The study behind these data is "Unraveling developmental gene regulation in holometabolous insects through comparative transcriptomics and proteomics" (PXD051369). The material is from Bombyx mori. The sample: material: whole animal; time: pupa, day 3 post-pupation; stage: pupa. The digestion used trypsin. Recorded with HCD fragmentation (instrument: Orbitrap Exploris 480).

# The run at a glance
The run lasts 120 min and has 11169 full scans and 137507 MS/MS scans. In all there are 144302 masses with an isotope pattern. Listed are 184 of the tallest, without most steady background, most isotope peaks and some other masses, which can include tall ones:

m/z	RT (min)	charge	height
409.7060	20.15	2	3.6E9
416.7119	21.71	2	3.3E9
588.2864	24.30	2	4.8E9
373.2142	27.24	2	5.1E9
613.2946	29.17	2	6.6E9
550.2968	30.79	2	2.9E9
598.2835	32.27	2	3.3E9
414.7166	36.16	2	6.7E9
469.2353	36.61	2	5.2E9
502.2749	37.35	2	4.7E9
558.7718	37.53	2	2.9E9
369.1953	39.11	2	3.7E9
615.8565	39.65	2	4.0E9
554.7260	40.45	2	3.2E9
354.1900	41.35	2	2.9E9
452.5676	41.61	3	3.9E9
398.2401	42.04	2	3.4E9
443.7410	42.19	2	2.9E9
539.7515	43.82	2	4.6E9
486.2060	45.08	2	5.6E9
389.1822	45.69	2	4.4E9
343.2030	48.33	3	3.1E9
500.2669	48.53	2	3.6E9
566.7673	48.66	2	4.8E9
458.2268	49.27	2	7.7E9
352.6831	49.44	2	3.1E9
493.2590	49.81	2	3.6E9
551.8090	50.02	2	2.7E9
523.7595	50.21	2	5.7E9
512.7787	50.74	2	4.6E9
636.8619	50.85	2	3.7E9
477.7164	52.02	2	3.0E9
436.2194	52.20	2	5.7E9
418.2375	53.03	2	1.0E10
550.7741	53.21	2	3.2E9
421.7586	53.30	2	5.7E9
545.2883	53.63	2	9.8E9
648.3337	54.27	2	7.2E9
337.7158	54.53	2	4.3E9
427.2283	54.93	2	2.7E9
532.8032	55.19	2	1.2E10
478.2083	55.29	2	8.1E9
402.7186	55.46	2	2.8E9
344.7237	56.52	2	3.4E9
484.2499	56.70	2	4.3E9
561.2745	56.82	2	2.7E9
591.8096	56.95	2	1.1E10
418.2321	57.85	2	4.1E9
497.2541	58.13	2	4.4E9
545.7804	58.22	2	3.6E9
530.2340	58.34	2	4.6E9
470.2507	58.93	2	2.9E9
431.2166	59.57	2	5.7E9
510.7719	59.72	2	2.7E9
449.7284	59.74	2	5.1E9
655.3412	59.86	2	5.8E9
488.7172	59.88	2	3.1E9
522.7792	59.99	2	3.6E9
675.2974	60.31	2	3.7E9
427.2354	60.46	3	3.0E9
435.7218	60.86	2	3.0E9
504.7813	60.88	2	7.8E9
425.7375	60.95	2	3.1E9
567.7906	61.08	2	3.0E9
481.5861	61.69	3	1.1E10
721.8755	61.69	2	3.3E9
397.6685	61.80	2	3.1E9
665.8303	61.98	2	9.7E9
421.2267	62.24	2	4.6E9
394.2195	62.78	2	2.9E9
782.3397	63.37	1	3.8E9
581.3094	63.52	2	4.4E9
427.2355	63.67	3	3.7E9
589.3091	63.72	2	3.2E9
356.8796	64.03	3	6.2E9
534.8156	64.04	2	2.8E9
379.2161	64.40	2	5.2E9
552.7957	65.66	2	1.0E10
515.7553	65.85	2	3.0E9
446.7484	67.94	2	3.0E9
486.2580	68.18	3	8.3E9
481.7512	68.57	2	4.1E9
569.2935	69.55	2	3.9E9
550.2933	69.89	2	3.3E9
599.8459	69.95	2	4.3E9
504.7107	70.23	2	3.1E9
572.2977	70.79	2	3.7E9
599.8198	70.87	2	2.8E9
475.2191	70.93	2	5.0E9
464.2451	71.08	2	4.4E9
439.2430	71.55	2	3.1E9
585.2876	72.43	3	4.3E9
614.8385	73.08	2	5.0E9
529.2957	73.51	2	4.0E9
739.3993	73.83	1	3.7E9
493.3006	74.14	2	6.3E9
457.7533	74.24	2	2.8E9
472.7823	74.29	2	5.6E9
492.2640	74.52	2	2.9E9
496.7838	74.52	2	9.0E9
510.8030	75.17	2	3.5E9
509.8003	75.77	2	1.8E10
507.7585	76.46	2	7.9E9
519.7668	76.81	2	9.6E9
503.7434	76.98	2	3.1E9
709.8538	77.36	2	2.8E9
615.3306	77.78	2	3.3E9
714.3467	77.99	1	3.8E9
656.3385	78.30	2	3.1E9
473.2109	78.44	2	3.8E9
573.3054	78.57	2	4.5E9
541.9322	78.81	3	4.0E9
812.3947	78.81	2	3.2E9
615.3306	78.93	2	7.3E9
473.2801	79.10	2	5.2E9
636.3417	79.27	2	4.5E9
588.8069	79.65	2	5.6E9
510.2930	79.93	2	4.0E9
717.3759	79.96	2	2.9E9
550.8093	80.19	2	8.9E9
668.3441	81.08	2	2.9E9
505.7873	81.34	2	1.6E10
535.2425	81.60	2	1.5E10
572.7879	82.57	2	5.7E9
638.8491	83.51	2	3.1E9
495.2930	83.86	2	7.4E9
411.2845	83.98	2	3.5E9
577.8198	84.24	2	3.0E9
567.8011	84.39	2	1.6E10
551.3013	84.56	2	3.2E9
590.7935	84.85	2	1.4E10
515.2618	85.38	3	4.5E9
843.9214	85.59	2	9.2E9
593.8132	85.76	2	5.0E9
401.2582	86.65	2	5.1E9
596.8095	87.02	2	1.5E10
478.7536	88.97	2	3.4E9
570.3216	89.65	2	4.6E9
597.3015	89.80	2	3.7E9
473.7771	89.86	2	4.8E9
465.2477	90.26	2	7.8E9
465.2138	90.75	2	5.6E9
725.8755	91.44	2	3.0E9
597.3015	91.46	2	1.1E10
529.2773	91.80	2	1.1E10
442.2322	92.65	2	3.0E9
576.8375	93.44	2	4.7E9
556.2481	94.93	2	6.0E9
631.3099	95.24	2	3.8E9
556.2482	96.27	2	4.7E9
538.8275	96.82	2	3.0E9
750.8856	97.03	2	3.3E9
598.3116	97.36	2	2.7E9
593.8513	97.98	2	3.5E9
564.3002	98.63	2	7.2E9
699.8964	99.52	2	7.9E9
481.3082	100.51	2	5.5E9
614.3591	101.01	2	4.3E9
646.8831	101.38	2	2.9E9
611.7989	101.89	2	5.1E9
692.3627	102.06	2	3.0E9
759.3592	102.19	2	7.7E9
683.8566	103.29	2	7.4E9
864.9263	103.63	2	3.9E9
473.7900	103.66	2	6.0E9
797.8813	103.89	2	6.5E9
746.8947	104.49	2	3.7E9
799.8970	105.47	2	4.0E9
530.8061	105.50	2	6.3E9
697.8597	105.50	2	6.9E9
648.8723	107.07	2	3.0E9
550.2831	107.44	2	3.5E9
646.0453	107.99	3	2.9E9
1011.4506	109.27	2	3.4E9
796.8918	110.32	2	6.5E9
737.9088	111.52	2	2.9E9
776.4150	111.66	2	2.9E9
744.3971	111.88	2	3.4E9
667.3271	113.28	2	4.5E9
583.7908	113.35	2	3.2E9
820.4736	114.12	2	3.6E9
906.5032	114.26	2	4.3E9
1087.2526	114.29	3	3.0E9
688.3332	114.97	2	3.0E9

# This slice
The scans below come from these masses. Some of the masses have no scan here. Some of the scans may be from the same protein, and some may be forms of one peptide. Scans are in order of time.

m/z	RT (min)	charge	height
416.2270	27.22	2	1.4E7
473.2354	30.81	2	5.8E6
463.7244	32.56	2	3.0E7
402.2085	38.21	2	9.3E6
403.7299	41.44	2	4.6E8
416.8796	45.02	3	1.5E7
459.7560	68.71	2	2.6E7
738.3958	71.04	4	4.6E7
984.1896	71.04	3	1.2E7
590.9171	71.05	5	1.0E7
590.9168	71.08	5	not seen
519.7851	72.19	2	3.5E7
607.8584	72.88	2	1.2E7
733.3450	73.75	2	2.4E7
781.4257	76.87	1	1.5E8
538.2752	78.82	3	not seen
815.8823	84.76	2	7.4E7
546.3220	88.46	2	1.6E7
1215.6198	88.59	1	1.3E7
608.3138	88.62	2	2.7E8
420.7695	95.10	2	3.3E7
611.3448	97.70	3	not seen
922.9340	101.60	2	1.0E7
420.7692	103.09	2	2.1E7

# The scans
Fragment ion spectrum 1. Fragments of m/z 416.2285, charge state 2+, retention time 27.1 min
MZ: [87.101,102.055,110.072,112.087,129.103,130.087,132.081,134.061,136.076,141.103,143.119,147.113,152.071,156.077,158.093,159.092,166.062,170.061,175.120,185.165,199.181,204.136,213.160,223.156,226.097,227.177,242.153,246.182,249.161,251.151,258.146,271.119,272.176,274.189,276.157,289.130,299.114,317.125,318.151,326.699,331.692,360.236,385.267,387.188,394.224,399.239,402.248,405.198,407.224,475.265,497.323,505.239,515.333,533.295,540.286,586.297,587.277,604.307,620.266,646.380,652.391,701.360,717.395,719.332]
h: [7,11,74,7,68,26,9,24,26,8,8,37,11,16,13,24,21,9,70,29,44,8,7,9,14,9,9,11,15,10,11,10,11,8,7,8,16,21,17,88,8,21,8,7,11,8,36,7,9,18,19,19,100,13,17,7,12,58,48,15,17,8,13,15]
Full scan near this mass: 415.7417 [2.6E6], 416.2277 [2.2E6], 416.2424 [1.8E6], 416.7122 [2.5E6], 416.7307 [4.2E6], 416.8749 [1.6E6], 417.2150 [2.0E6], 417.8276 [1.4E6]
Explained peaks:
  175.120 y1+ +R
  402.248 y3+ +NI
  515.333 y4+ +L
  646.380 y5+ +M
  717.395 y6+ +A
  317.125 b3+ +NAM
  497.323 y4-H2O+
  299.114 b3-H2O+
  158.093 a2+
  289.130 a3+
  407.224 precursor-H2O++
  112.087 immonium R-NH3
Putative peptide: NAMLNIR
Assignment confidence: 0.85

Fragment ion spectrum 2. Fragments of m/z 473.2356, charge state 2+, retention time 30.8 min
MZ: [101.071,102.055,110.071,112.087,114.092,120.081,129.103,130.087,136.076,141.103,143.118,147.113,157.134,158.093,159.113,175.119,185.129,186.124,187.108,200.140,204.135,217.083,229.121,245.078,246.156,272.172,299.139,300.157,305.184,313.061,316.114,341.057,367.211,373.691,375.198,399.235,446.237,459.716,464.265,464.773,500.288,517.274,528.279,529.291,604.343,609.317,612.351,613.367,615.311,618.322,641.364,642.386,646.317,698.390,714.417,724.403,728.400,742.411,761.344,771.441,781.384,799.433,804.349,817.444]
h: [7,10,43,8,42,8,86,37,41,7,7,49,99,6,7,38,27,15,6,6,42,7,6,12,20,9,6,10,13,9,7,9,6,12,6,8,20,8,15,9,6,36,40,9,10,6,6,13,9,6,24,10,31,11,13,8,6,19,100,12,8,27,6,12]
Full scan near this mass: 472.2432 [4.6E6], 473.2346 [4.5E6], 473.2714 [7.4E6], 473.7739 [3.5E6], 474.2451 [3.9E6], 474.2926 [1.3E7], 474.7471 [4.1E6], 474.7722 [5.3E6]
Explained peaks:
  175.119 y1+ +R
  246.156 y2+ +A
  375.198 y3+ +E
  446.237 y4+ +A
  517.274 y5+ +A
  646.317 y6+ +E
  761.344 y7+ +D
  185.129 b2+ +AL
  300.157 b3+ +D
  158.093 y1-NH3+
  157.134 a2+
  316.114 DEA internal
  102.055 immonium E
  112.087 immonium R-NH3
Putative peptide: ALDEAAEAR
Assignment confidence: 0.99
Probable co-eluting peptide: RIEELTGK/2 at m/z 473.27, with y1+ 147.113, y2+ 204.135, y3+ 305.184, b3+ 399.235, b4+ 528.279, b5+ 641.364, b6+ 742.411, b7+ 799.433

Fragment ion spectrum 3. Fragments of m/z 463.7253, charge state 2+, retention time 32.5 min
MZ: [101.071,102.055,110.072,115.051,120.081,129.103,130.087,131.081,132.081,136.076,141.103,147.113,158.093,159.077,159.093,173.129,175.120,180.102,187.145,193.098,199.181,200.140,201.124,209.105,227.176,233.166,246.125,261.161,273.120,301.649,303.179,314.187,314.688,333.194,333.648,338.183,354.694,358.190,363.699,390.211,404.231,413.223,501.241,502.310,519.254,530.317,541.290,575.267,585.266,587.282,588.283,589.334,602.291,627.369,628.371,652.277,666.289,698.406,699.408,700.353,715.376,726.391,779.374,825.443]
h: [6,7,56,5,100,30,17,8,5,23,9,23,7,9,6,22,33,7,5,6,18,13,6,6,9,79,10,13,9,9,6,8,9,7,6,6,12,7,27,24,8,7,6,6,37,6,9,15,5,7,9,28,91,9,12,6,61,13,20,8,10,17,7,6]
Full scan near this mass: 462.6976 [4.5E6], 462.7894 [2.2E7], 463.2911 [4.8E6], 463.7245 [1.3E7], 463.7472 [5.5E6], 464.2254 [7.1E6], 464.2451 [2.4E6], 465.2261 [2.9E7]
Explained peaks:
  175.120 y1+ +R
  303.179 y3+ +GA
  390.211 y4+ +S
  519.254 y5+ +E
  666.289 y6+ +M[Oxidation]
  333.648 y6++
  779.374 y7+ +I
  261.161 b2+ +FI
  158.093 y1-NH3+
  501.241 y5-H2O+
  602.291 y6-CH4SO+
  301.649 y6-CH4SO++
  715.376 y7-CH4SO+
  233.166 a2+
  102.055 immonium E
  120.081 immonium F
Putative peptide: FIM[Oxidation]ESGAR
Assignment confidence: 0.99
Probable co-eluting peptide: TGNLHAWK/2 at m/z 463.75, with y1+ 147.113, b2+ 159.077, b3+ 273.120, y2+ 333.194, y3+ 404.231, y4+ 541.290, y7+ 825.443

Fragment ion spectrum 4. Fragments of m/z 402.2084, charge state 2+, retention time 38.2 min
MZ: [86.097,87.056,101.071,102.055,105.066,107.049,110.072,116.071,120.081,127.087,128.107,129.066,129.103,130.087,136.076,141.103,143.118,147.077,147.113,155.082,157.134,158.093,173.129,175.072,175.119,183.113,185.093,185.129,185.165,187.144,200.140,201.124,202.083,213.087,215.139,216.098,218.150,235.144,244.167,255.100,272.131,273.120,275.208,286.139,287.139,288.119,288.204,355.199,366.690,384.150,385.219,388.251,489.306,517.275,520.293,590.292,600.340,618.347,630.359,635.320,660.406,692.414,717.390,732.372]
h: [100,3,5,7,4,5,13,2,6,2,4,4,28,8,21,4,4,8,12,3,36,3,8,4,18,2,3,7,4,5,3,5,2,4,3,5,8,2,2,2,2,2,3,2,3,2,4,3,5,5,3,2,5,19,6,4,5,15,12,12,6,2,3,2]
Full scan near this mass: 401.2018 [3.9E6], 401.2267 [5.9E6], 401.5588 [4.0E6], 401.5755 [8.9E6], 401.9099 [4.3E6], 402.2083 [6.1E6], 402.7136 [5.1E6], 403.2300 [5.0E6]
Explained peaks:
  175.119 y1+ +R
  288.204 y2+ +I
  520.293 y4+ +TM
  635.320 y5+ +D
  732.372 y6+ +P
  366.690 y6++
  158.093 y1-NH3+
  141.103 a2+
  86.097 immonium L/I
Putative peptide: APDTMIR
Assignment confidence: 0.75

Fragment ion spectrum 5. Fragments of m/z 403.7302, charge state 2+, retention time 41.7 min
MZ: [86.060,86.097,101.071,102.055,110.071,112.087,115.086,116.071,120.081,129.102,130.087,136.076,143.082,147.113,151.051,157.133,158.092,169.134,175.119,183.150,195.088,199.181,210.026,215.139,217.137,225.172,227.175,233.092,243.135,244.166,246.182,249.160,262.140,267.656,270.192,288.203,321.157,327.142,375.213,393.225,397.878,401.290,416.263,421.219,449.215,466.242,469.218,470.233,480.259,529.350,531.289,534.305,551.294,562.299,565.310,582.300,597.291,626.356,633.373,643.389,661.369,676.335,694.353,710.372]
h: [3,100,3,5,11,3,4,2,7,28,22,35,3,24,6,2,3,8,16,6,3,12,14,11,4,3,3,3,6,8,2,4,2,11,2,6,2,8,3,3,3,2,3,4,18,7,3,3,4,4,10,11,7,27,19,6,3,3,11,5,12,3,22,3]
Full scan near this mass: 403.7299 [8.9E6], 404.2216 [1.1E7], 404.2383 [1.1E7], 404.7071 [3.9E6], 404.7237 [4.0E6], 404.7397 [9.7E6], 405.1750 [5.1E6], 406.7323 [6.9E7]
Explained peaks:
  175.119 y1+ +R
  480.259 y4+ +AYA
  551.294 y5+ +A
  143.082 b2+ +AA
  158.092 y1-NH3+
  115.086 a2+
  86.097 immonium L/I
  112.087 immonium R-NH3
  136.076 immonium Y
Putative peptide: AALAAYAR
Assignment confidence: 0.55

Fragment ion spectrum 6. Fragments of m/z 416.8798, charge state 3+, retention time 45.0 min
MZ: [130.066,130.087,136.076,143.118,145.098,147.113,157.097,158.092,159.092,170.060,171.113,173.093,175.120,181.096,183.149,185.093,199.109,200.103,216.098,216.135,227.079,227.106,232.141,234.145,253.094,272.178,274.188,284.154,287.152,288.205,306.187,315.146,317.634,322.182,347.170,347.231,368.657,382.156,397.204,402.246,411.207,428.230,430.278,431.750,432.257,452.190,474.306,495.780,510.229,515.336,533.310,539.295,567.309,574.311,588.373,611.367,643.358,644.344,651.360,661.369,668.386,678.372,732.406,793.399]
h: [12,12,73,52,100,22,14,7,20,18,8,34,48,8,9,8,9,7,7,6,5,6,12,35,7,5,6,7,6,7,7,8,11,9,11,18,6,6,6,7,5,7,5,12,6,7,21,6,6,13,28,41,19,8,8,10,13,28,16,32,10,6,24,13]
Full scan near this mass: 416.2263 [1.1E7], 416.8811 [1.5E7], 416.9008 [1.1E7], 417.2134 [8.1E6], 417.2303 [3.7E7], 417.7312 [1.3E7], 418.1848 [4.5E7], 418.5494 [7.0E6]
Explained peaks:
  175.120 y1+ +R
  288.205 y2+ +L
  474.306 y4+ +SV
  611.367 y5+ +H
  306.187 y5++
  253.094 b2+ +HD
  452.190 b5+ +GAA
  158.092 y1-NH3+
  411.207 precursor-NH3+++
  159.092 immonium W
Putative peptide: HDGAAWHSVLR
Assignment confidence: 0.90
Probable co-eluting peptide: TAQWLSK/2 at m/z 417.23, with y1+ 147.113, b2+ 173.093, y2+ 234.145, y3+ 347.231, y4+ 533.310, y5+ 661.369, y6+ 732.406

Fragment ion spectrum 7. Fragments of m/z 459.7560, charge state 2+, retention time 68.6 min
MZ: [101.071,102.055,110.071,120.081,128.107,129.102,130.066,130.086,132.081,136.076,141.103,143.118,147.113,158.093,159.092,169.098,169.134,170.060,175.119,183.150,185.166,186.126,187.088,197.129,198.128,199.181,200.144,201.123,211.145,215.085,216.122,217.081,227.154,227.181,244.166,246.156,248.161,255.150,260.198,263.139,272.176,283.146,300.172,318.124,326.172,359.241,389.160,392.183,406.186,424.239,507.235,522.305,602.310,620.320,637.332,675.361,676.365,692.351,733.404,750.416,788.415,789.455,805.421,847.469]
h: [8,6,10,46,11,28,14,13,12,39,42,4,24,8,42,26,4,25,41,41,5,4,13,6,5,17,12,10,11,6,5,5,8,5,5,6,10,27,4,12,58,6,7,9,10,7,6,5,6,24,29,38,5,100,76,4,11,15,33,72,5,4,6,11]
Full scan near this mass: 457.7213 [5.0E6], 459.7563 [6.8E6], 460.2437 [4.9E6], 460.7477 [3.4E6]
Explained peaks:
  175.119 y1+ +R
  246.156 y2+ +A
  359.241 y3+ +L
  522.305 y4+ +Y
  637.332 y5+ +D
  750.416 y6+ +L
  847.469 y7+ +P
  424.239 y7++
  169.098 b2+ +AP
  158.093 y1-NH3+
  141.103 a2+
  326.172 PLD internal
  392.183 LDY internal
  136.076 immonium Y
Putative peptide: APLDYLAR
Assignment confidence: 0.99
Probable co-eluting peptide: WILTAC[Carbamidomethyl]R/2 at m/z 460.25, with b2+ 300.172, y3+ 406.186, y4+ 507.235, y5+ 620.320, y6+ 733.404

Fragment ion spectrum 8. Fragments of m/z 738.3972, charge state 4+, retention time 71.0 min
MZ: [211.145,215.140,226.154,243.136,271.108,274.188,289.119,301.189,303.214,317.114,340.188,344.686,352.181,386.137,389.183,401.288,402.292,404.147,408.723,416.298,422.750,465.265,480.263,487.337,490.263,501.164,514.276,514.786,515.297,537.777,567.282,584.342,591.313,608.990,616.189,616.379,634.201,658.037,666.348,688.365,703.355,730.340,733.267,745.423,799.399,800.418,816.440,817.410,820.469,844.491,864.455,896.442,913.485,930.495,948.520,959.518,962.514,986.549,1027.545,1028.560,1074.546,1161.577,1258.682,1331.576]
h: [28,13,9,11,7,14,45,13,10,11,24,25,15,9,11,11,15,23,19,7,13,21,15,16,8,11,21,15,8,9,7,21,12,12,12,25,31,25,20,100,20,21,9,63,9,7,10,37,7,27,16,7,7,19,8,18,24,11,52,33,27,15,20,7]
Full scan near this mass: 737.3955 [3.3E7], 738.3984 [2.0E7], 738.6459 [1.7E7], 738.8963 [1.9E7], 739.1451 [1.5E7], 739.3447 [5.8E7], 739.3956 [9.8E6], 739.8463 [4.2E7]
Explained peaks:
  274.188 y2+ +VR
  490.263 y4+ +SE
  591.313 y5+ +T
  688.365 y6+ +P
  344.686 y6++
  817.410 y7+ +E
  930.495 y8+ +L
  1027.545 y9+ +P
  514.276 y9++
  226.154 b2+ +KP
  703.355 b6+
  352.181 b6++
  816.440 b7+ +I
  408.723 b7++
  465.265 b8++ +L
  1258.682 b11+ +VTE
  864.455 b15++
  608.990 b16+++ +P
  962.514 b17++ +V
  340.188 PLE internal
  567.282 PKDEP internal
  666.348 PKDEPV internal
Putative peptide: KPQPDHILVTEPKDEPVPLEPTSEVR
Assignment confidence: 0.99

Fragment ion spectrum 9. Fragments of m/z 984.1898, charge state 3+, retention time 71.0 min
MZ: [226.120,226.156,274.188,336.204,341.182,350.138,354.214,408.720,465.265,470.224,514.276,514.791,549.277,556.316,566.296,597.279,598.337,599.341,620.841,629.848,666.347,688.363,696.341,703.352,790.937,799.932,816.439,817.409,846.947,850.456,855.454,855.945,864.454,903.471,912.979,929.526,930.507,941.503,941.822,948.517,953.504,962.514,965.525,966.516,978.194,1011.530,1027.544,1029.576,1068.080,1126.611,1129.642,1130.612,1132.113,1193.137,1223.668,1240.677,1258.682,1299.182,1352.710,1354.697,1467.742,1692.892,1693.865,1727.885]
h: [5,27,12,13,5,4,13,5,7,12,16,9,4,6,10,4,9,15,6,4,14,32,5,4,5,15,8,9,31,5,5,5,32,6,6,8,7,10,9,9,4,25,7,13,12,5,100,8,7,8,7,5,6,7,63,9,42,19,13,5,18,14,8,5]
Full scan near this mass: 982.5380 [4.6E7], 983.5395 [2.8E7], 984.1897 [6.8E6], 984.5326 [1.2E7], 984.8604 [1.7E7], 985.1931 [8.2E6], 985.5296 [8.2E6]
The same neutral mass as scan 8, in a different charge state and at about the same time. Shared peaks include scan 8's b11+, b15++, b17++, y2+, y6+, y7+, y9+ and y9++.
Explained peaks:
  274.188 y2+ +VR
  688.363 y6+
  817.409 y7+ +E
  1027.544 y9+ +PL
  514.276 y9++
  1126.611 y10+ +V
  1223.668 y11+ +P
  1352.710 y12+ +E
  1467.742 y13+ +D
  1692.892 y15+ +PK
  846.947 y15++
  1011.530 y18++ +VTE
  1068.080 y19++ +L
  1193.137 y21++ +HI
  1299.182 y23++ +PD
  226.156 b2+ +KP
  354.214 b3+ +Q
  566.296 b5+ +PD
  703.352 b6+ +H
  816.439 b7+ +I
  408.720 b7++
  929.526 b8+ +L
  465.265 b8++
  514.791 b9++ +V
  1129.642 b10+ +T
  1258.682 b11+ +E
  629.848 b11++
  799.932 b14++ +PKD
  1727.885 b15+ +E
  864.454 b15++
  912.979 b16++ +P
  962.514 b17++ +V
  1132.113 b20++ +PLE
  1354.697 y24-NH3++
  336.204 b3-H2O+
  549.277 b5-NH3+
  556.316 b10-H2O++
  1240.677 b11-H2O+
  620.841 b11-H2O++
  790.937 b14-H2O++
  855.454 b15-H2O++
  855.945 b15-NH3++
  953.504 b17-H2O++
  978.194 precursor-H2O+++
  226.120 PQ internal
  341.182 PKD internal
  470.224 EPKD internal
  666.347 PKDEPV internal
Putative peptide: KPQPDHILVTEPKDEPVPLEPTSEVR
Assignment confidence: 0.98

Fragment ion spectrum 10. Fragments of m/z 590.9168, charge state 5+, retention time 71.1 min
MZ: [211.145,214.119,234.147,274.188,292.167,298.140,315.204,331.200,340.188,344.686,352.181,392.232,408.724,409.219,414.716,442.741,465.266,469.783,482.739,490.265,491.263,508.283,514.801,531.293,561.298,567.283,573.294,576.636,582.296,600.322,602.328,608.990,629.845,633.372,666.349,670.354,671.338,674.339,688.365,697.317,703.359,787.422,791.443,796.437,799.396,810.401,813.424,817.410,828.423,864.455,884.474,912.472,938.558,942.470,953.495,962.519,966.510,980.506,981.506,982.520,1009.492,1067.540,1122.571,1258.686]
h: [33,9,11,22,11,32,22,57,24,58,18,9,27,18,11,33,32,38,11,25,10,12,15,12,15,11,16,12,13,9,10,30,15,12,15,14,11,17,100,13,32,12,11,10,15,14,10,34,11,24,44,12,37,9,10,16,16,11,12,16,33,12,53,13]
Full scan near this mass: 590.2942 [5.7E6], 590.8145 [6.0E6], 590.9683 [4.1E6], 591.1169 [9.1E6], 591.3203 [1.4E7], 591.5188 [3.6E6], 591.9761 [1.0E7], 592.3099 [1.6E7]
Same neutral mass as scan 9, in a different charge state and at about the same time. The peaks in common include scan 9's b9++, b11+, b11++, b15++, b17++, y2+, y6+ and y7+.
Explained peaks:
  274.188 y2+ +VR
  490.265 y4+ +SE
  688.365 y6+ +PT
  344.686 y6++
  817.410 y7+ +E
  703.359 b6+
  352.181 b6++
  408.724 b7++ +I
  465.266 b8++ +L
  514.801 b9++ +V
  1258.686 b11+ +TE
  629.845 b11++
  864.455 b15++
  576.636 b15+++
  608.990 b16+++ +P
  962.519 b17++ +V
  787.422 b21+++
  670.354 y6-H2O+
  671.338 y6-NH3+
  211.145 PL internal
  340.188 PLE internal
  567.283 PKDEP internal
  666.349 PKDEPV internal
Putative peptide: KPQPDHILVTEPKDEPVPLEPTSEVR
Assignment confidence: 0.99

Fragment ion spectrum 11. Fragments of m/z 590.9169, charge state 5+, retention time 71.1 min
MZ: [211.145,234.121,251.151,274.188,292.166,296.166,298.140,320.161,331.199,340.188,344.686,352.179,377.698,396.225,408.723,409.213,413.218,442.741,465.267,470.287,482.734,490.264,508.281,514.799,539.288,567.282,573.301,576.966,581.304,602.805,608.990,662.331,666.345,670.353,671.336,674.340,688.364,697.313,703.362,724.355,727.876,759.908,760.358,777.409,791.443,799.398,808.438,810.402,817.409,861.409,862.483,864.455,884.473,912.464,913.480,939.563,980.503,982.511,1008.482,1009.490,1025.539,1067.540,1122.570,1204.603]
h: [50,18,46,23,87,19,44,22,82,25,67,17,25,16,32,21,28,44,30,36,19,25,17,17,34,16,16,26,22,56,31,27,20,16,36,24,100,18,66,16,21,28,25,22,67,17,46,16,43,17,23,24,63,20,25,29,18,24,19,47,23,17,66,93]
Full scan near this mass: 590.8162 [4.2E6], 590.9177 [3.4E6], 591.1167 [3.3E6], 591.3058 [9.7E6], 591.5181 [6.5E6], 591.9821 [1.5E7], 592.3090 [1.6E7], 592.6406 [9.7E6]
Same precursor as scan 10 and at about the same time. Recurring here: scan 10's b9++, b15++, b16+++, y2+, y4+, y6+, y6++ and y7+.
Explained peaks:
  274.188 y2+ +VR
  490.264 y4+ +SE
  688.364 y6+ +PT
  344.686 y6++
  817.409 y7+ +E
  352.179 b6++
  408.723 b7++ +I
  465.267 b8++ +L
  514.799 b9++ +V
  864.455 b15++
  608.990 b16+++ +P
  573.301 y5-H2O+
  670.353 y6-H2O+
  671.336 y6-NH3+
  340.188 PLE internal
  567.282 PKDEP internal
  666.345 PKDEPV internal
Putative peptide: KPQPDHILVTEPKDEPVPLEPTSEVR
Assignment confidence: 0.90

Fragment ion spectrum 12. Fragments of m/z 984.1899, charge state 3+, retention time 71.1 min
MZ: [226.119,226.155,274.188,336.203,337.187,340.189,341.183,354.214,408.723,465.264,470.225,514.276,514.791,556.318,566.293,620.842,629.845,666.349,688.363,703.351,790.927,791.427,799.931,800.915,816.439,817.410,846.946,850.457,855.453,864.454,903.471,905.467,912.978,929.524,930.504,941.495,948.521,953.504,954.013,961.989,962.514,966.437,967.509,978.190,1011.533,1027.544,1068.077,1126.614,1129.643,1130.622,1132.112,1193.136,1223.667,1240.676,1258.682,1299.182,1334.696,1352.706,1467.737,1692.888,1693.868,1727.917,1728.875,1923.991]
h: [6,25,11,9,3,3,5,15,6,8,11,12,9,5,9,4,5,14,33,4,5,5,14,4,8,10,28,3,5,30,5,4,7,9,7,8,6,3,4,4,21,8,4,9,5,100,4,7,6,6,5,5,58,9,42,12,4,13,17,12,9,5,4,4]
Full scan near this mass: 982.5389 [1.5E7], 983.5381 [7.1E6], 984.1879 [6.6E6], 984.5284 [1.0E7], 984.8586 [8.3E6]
The same neutral mass as scan 11, in a different charge state and at about the same time. Recurring here: that scan's b7++, b8++, b15++, y2+, y6+ and y7+.
Explained peaks:
  274.188 y2+ +VR
  688.363 y6+
  817.410 y7+ +E
  1027.544 y9+ +PL
  514.276 y9++
  1126.614 y10+ +V
  1223.667 y11+ +P
  1352.706 y12+ +E
  1467.737 y13+ +D
  1692.888 y15+ +PK
  846.946 y15++
  961.989 y17++ +TE
  1011.533 y18++ +V
  1068.077 y19++ +L
  1193.136 y21++ +HI
  1299.182 y23++ +PD
  941.495 y25+++ +PQ
  226.155 b2+ +KP
  354.214 b3+ +Q
  566.293 b5+ +PD
  703.351 b6+ +H
  816.439 b7+ +I
  408.723 b7++
  929.524 b8+ +L
  465.264 b8++
  1129.643 b10+ +VT
  1258.682 b11+ +E
  629.845 b11++
  799.931 b14++ +PKD
  1727.917 b15+ +E
  864.454 b15++
  912.978 b16++ +P
  962.514 b17++ +V
  1132.112 b20++ +PLE
  1334.696 y12-H2O+
  336.203 b3-H2O+
  337.187 b3-NH3+
  556.318 b10-H2O++
  1240.676 b11-H2O+
  620.842 b11-H2O++
  790.927 b14-H2O++
  791.427 b14-NH3++
  855.453 b15-H2O++
  953.504 b17-H2O++
  954.013 b17-NH3++
  978.190 precursor-H2O+++
  226.119 PQ internal
  340.189 PLE internal
  341.183 PKD internal
  470.225 EPKD internal
  666.349 PKDEPV internal
Putative peptide: KPQPDHILVTEPKDEPVPLEPTSEVR
Assignment confidence: 0.98

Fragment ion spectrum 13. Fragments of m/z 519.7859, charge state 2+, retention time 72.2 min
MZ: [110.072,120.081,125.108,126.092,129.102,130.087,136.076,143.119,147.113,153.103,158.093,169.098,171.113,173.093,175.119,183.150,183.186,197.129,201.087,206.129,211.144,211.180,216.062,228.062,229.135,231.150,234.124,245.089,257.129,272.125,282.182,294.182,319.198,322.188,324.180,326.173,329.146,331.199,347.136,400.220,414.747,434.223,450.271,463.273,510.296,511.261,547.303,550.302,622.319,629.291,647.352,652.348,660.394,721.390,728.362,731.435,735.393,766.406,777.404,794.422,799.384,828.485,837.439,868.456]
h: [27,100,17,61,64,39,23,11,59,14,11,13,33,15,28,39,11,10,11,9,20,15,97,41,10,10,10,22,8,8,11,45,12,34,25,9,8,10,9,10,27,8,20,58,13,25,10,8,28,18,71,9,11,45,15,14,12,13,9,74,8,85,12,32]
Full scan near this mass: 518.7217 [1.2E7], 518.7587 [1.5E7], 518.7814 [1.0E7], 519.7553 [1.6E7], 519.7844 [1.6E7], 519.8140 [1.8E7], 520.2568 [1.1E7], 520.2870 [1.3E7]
Explained peaks:
  147.113 y1+ +K
  294.182 y2+ +F
  450.271 y4+ +GV
  622.319 y6+ +GD
  721.390 y7+ +V
  868.456 y8+ +F
  171.113 b1+ +[Acetyl]-K
  129.102 y1-H2O+
  130.087 y1-NH3+
  400.220 b3-NH3+
  629.291 b6-NH3+
  728.362 b7-NH3+
  143.119 a1+
  272.125 VGD internal
  329.146 VGDG internal
  120.081 immonium F
Putative peptide: [Acetyl]-KFVGDGVFK
Assignment confidence: 0.90

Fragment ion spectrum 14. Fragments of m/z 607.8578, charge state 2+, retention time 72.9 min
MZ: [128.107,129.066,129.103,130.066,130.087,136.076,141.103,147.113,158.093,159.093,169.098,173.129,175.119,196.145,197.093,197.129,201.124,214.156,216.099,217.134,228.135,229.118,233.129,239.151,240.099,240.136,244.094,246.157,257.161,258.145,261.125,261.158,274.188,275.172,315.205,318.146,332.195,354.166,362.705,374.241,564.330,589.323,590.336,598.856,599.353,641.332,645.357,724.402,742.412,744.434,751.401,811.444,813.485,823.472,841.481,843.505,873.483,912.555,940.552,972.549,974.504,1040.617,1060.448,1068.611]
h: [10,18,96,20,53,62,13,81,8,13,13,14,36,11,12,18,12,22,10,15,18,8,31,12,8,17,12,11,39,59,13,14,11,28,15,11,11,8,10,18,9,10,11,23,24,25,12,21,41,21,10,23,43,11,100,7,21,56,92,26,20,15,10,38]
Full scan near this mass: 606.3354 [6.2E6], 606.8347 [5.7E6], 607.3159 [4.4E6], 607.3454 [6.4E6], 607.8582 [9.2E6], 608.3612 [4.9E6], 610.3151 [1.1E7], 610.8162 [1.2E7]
Explained peaks: nothing assigned
Putative peptide: no confident match

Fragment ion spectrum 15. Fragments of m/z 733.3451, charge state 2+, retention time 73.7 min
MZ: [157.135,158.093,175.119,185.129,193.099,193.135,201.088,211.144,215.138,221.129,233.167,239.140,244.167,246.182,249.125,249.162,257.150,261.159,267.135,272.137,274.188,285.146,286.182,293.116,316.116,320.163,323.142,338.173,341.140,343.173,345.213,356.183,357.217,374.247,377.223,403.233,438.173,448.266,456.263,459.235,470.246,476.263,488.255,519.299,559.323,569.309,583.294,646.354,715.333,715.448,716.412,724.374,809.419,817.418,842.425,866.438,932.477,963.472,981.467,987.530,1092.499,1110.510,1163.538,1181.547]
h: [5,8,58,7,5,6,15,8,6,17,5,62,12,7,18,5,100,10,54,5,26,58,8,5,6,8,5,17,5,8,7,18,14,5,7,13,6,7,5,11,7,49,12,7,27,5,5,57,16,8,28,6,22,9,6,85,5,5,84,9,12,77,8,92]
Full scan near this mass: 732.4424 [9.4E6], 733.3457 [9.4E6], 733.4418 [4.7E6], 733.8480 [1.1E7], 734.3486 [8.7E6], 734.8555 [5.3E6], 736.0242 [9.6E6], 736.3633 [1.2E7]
Explained peaks:
  175.119 y1+ +R
  274.188 y2+ +V
  403.233 y3+ +E
  559.323 y5+ +GV
  646.354 y6+ +S
  809.419 y7+ +Y
  866.438 y8+ +G
  981.467 y9+ +D
  1110.510 y10+ +E
  1181.547 y11+ +A
  285.146 b2+ +[Acetyl]-EL
  356.183 b3+ +A
  158.093 y1-NH3+
  1092.499 y10-H2O+
  1163.538 y11-H2O+
  267.135 b2-H2O+
  338.173 b3-H2O+
  257.150 a2+
  157.135 LA-CO internal
  185.129 LA internal
  201.088 AE internal
  316.116 AED internal
Putative peptide: [Acetyl]-ELAEDGYSGVEVR
Assignment confidence: 0.60

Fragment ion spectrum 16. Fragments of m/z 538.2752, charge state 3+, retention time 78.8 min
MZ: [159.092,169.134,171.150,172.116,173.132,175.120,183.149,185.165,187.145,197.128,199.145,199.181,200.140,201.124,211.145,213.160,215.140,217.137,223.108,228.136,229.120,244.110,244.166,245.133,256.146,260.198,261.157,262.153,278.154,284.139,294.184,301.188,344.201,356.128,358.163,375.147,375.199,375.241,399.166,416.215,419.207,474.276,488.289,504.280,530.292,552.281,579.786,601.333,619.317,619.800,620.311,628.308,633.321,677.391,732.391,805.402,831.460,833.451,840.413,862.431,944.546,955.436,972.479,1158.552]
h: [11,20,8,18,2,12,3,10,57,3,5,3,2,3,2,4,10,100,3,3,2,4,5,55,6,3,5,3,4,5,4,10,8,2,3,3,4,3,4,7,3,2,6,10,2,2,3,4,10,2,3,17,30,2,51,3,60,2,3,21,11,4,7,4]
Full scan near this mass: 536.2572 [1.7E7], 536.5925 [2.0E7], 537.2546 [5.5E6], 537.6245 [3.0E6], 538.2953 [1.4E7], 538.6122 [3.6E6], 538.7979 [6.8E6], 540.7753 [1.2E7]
Explained peaks:
  244.166 y2+ +PK
  301.188 y3+ +G
  416.215 y4+ +N[Deamidated]
  601.333 y6+ +GK
  972.479 y9+ +DQQ
  1158.552 y10+ +W
  579.786 y10++
  628.308 y11++ +P
  419.207 y11+++
  245.133 b2+ +IM
  619.800 y11-NH3++
  217.137 a2+
  399.166 PWD internal
  159.092 immonium W
Putative peptide: IMLPWDQQGKN[Deamidated]GPK
Assignment confidence: 0.99

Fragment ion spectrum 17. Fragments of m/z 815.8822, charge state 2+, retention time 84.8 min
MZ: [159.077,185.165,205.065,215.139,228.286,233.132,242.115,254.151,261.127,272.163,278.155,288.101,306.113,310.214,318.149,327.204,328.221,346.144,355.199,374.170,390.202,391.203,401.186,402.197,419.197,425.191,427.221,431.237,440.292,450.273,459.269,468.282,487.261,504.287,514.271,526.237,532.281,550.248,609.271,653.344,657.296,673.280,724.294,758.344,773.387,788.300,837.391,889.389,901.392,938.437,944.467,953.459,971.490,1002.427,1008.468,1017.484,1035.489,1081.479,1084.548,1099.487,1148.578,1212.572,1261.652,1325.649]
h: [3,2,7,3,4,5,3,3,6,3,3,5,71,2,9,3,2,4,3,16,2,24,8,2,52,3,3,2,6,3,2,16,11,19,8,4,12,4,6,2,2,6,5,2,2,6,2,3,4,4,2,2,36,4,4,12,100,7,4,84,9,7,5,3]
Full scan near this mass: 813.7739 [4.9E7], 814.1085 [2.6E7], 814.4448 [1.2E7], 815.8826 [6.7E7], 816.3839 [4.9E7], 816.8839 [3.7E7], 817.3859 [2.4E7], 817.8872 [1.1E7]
Explained peaks: nothing assigned
Putative peptide: no reliable match

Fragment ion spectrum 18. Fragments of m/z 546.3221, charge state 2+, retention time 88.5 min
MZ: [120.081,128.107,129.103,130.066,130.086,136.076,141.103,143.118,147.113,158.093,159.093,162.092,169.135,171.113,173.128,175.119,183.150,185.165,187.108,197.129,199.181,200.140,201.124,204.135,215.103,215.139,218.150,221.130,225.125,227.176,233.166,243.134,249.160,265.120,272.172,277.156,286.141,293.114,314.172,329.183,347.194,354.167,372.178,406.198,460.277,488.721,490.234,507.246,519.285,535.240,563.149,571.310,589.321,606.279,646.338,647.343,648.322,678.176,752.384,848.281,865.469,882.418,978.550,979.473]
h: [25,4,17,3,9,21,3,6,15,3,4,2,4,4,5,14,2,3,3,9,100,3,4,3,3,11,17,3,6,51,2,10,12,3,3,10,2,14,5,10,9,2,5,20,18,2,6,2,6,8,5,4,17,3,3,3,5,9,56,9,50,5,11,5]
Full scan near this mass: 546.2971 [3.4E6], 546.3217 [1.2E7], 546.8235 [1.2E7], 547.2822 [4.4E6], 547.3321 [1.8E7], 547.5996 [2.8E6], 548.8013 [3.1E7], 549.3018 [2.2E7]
Explained peaks:
  147.113 y1+ +K
  218.150 y2+ +A
  347.194 y3+ +E
  460.277 y4+ +L
  589.321 y5+ +E
  752.384 y6+ +Y
  865.469 y7+ +I
  978.550 y8+ +L
  227.176 b2+ +LL
  129.103 y1-H2O+
  130.086 y1-NH3+
  200.140 y2-H2O+
  201.124 y2-NH3+
  329.183 y3-H2O+
  571.310 y5-H2O+
  199.181 a2+
  215.139 EL-CO internal
  225.125 EL-H2O internal
  243.134 EL internal
  249.160 IY-CO internal
  265.120 YE-CO internal
  277.156 IY internal
  293.114 YE internal
  314.172 LEA internal
  354.167 ELE-H2O internal
  372.178 ELE internal
  406.198 IYE internal
  519.285 LIYE internal
  535.240 YELE internal
  136.076 immonium Y
Putative peptide: LLIYELEAK
Assignment confidence: 0.99

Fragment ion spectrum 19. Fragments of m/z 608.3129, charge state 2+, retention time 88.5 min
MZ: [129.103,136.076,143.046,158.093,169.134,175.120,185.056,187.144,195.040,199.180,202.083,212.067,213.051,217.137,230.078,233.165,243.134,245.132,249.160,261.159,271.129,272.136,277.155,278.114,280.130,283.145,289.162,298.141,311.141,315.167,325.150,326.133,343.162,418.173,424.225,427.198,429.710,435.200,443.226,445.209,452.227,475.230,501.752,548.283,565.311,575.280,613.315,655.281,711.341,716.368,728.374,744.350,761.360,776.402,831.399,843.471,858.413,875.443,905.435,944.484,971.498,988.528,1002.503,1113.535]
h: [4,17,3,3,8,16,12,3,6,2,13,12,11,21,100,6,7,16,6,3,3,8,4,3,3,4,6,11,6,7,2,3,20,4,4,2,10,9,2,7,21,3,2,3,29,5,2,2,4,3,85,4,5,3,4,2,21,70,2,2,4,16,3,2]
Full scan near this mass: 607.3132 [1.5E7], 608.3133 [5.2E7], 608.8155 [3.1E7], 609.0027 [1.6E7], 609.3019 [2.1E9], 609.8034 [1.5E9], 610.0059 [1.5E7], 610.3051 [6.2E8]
Relative to scan 16, the neutral mass is about 397.19 Da lighter. Shared peaks include that scan's b2+. Moved by the same mass, divided by the ion's charge: scan 16's y9+ to 575.280 (y5+ here), y10+ to 761.360 (y6+ here), y11++ to 429.710 (y7++ here).
Explained peaks:
  575.280 y5+
  761.360 y6+ +W
  858.413 y7+ +P
  429.710 y7++
  971.498 y8+ +L
  245.132 b2+ +IM
  129.103 y1-H2O+
  315.167 y3-NH3+
  443.226 y4-NH3+
  217.137 a2+
Putative peptide: IMLPWDQQGK
Assignment confidence: 0.90
Probable co-eluting peptide: DNLFYIYNR/2 at m/z 609.30, with y1+ 175.120, b2+ 230.078, y2+ 289.162, b3+ 343.162, y3+ 452.227, y4+ 565.311, y5+ 728.374, y6+ 875.443, y7+ 988.528

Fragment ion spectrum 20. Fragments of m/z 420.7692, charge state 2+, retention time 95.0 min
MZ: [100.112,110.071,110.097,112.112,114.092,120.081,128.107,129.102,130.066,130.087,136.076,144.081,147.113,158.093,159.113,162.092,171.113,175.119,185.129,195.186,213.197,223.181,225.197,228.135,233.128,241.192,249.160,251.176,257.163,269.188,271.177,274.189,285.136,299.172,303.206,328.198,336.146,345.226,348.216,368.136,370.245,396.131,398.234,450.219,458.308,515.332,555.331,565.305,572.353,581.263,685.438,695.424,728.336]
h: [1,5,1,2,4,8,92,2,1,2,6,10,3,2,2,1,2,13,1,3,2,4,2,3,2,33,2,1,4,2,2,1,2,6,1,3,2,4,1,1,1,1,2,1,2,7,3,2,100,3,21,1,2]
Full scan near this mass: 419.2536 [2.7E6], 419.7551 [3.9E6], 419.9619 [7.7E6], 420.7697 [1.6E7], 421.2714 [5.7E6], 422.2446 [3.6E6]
Explained peaks:
  175.119 y1+ +R
  274.189 y2+ +V
  345.226 y3+ +A
  458.308 y4+ +L
  515.332 y5+ +G
  572.353 y6+ +G
  685.438 y7+ +I
  269.188 b2+ +[Acetyl]-LI
  158.093 y1-NH3+
  257.163 y2-NH3+
  328.198 y3-NH3+
  555.331 y6-NH3+
  251.176 b2-H2O+
  128.107 a1+
  241.192 a2+
  171.113 IG internal
  185.129 LA internal
  228.135 IGG internal
  299.172 GGLA internal
Putative peptide: [Acetyl]-LIGGLAVR
Assignment confidence: 0.90

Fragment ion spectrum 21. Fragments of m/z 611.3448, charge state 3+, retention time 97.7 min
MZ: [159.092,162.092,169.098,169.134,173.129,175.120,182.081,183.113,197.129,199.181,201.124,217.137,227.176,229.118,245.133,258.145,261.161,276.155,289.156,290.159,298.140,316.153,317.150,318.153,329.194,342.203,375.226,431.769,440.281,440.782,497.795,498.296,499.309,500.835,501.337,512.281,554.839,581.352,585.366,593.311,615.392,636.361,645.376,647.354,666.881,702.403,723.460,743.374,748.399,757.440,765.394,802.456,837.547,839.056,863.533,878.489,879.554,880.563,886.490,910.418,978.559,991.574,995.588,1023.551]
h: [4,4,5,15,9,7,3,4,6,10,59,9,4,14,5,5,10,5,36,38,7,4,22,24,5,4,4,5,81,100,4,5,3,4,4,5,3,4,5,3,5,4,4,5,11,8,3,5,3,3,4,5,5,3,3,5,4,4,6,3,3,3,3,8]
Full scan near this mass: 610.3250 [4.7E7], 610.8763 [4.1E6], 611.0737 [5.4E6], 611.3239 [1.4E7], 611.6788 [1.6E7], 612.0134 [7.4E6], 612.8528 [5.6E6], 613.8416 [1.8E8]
Explained peaks:
  276.155 y2+ +EK
  375.226 y3+ +V
  585.366 y5+ +PI
  757.440 y7+ +AT
  886.490 y8+ +E
  1023.551 y9+ +H
  512.281 y9++
  666.881 y12++ +PVL
  702.403 y13++ +A
  802.456 y15++ +SI
  229.118 b2+ +DL
  316.153 b3+ +S
  258.145 y2-H2O+
  298.140 b3-H2O+
  201.124 a2+
  342.203 IVE internal
  647.354 PVLHEA internal
Putative peptide: DLSIAPVLHEATPIVEK
Assignment confidence: 0.99

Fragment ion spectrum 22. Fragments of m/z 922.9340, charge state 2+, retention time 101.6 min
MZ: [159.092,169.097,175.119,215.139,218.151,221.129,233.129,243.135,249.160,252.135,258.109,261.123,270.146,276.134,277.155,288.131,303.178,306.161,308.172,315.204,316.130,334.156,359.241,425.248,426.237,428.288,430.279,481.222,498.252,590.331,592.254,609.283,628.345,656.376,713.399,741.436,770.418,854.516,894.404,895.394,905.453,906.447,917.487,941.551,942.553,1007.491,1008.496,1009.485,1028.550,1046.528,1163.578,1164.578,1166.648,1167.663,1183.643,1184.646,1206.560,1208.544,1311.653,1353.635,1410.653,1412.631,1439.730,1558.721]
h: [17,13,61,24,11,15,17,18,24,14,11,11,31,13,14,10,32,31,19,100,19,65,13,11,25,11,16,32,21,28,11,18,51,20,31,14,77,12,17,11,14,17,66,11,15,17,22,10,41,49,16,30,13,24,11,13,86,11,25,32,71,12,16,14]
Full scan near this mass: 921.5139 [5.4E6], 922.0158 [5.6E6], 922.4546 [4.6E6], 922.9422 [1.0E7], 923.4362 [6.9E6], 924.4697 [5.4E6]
Explained peaks:
  175.119 y1+ +R
  359.241 y3+ +AL
  430.279 y4+ +A
  656.376 y6+ +PE
  713.399 y7+ +G
  770.418 y8+ +G
  917.487 y9+ +F
  1046.528 y10+ +E
  1206.560 y11+ +C[Carbamidomethyl]
  1353.635 y12+ +F
  1410.653 y13+ +G
  169.097 b2-H2O+
  270.146 b3-H2O+
Putative peptide: VSTFGFC[Carbamidomethyl]EFGGPEAALR
Assignment confidence: 0.99

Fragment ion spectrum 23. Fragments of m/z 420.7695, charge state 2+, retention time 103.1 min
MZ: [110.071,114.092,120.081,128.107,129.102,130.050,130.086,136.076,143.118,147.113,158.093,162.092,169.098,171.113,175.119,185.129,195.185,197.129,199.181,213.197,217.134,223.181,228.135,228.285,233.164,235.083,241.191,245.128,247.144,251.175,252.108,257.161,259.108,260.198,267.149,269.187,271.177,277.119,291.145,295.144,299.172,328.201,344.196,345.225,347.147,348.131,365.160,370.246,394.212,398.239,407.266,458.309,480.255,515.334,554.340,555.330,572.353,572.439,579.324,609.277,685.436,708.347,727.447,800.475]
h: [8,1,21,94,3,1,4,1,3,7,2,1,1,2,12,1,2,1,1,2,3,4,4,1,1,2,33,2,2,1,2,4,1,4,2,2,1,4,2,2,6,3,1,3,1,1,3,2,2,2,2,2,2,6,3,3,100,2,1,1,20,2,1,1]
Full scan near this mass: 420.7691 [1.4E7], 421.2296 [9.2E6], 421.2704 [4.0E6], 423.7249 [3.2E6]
Same precursor as scan 20, but 8 min later. Recurring here: scan 20's b2+, y1+, y3+, y4+, y5+, y6+ and y7+.
Explained peaks:
  175.119 y1+ +R
  345.225 y3+ +AV
  458.309 y4+ +L
  515.334 y5+ +G
  572.353 y6+ +G
  685.436 y7+ +I
  269.187 b2+ +[Acetyl]-LI
  158.093 y1-NH3+
  257.161 y2-NH3+
  328.201 y3-NH3+
  555.330 y6-NH3+
  251.175 b2-H2O+
  128.107 a1+
  241.191 a2+
  143.118 IG-CO internal
  171.113 IG internal
  185.129 LA internal
  228.135 IGG internal
  299.172 GGLA internal
Putative peptide: [Acetyl]-LIGGLAVR
Assignment confidence: 0.85

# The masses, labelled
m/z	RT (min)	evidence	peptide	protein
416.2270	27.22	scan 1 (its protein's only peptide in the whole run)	NAMLNIR	Major facilitator superfamily (MFS) profile domain-containing protein (A0A8R2AHT4) (rests on one peptide)
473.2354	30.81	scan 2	ALDEAAEAR	RNA-binding protein 25 (A0A8R2RAE7)
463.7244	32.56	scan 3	FIM[Oxidation]ESGAR	RpS3
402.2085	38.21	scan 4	APDTMIR (uncertain)	RNA-binding protein 25 (A0A8R2RAE7), if the peptide is right
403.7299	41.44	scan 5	AALAAYAR (uncertain)	RNA-binding protein 25 (A0A8R2RAE7), if the peptide is right
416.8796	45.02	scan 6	HDGAAWHSVLR	Transferrin-like domain-containing protein (A0A8R2M8L0)
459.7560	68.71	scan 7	APLDYLAR	Transferrin-like domain-containing protein (A0A8R2M8L0)
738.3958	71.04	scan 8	KPQPDHILVTEPKDEPVPLEPTSEVR	RpS3
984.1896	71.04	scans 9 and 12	KPQPDHILVTEPKDEPVPLEPTSEVR	RpS3
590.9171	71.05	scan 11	KPQPDHILVTEPKDEPVPLEPTSEVR	RpS3
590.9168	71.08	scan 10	KPQPDHILVTEPKDEPVPLEPTSEVR	RpS3
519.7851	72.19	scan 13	[Acetyl]-KFVGDGVFK	RpS3
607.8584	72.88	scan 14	unlabelled	-
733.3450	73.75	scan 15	[Acetyl]-ELAEDGYSGVEVR (uncertain)	RpS3, if the peptide is right
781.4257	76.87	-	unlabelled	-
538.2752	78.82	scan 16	IMLPWDQQGKN[Deamidated]GPK	RpS3
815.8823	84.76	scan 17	unlabelled	-
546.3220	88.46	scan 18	LLIYELEAK	RNA-binding protein 25 (A0A8R2RAE7)
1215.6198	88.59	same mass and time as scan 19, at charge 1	IMLPWDQQGK	RpS3
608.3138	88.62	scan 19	IMLPWDQQGK	RpS3
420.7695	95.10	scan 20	[Acetyl]-LIGGLAVR	RpS3
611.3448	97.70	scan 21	DLSIAPVLHEATPIVEK	Transferrin-like domain-containing protein (A0A8R2M8L0)
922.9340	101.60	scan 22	VSTFGFC[Carbamidomethyl]EFGGPEAALR	RNA-binding protein 25 (A0A8R2RAE7)
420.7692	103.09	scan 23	[Acetyl]-LIGGLAVR	RpS3

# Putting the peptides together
- Scans 2, 18 and 22: 3 peptides of RNA-binding protein 25 (A0A8R2RAE7). These scans cover residues 108-124, 184-192 and 860-868 of its 874 residues. Scans 4 and 5 may belong here too.
- Scans 3, 8, 9, 10, 11, 12, 13, 16, 19, 20 and 23: 6 peptides of 40S ribosomal protein S3 (RpS3, Q5UAP2). These scans cover residues 11-19, 110-117, 126-133 and 189-228 of its 243 residues. Scan 15 may belong here too.
- Scans 6, 7 and 21: 3 peptides of Transferrin-like domain-containing protein (A0A8R2M8L0). These scans cover residues 355-362, 446-462 and 492-502 of its 713 residues.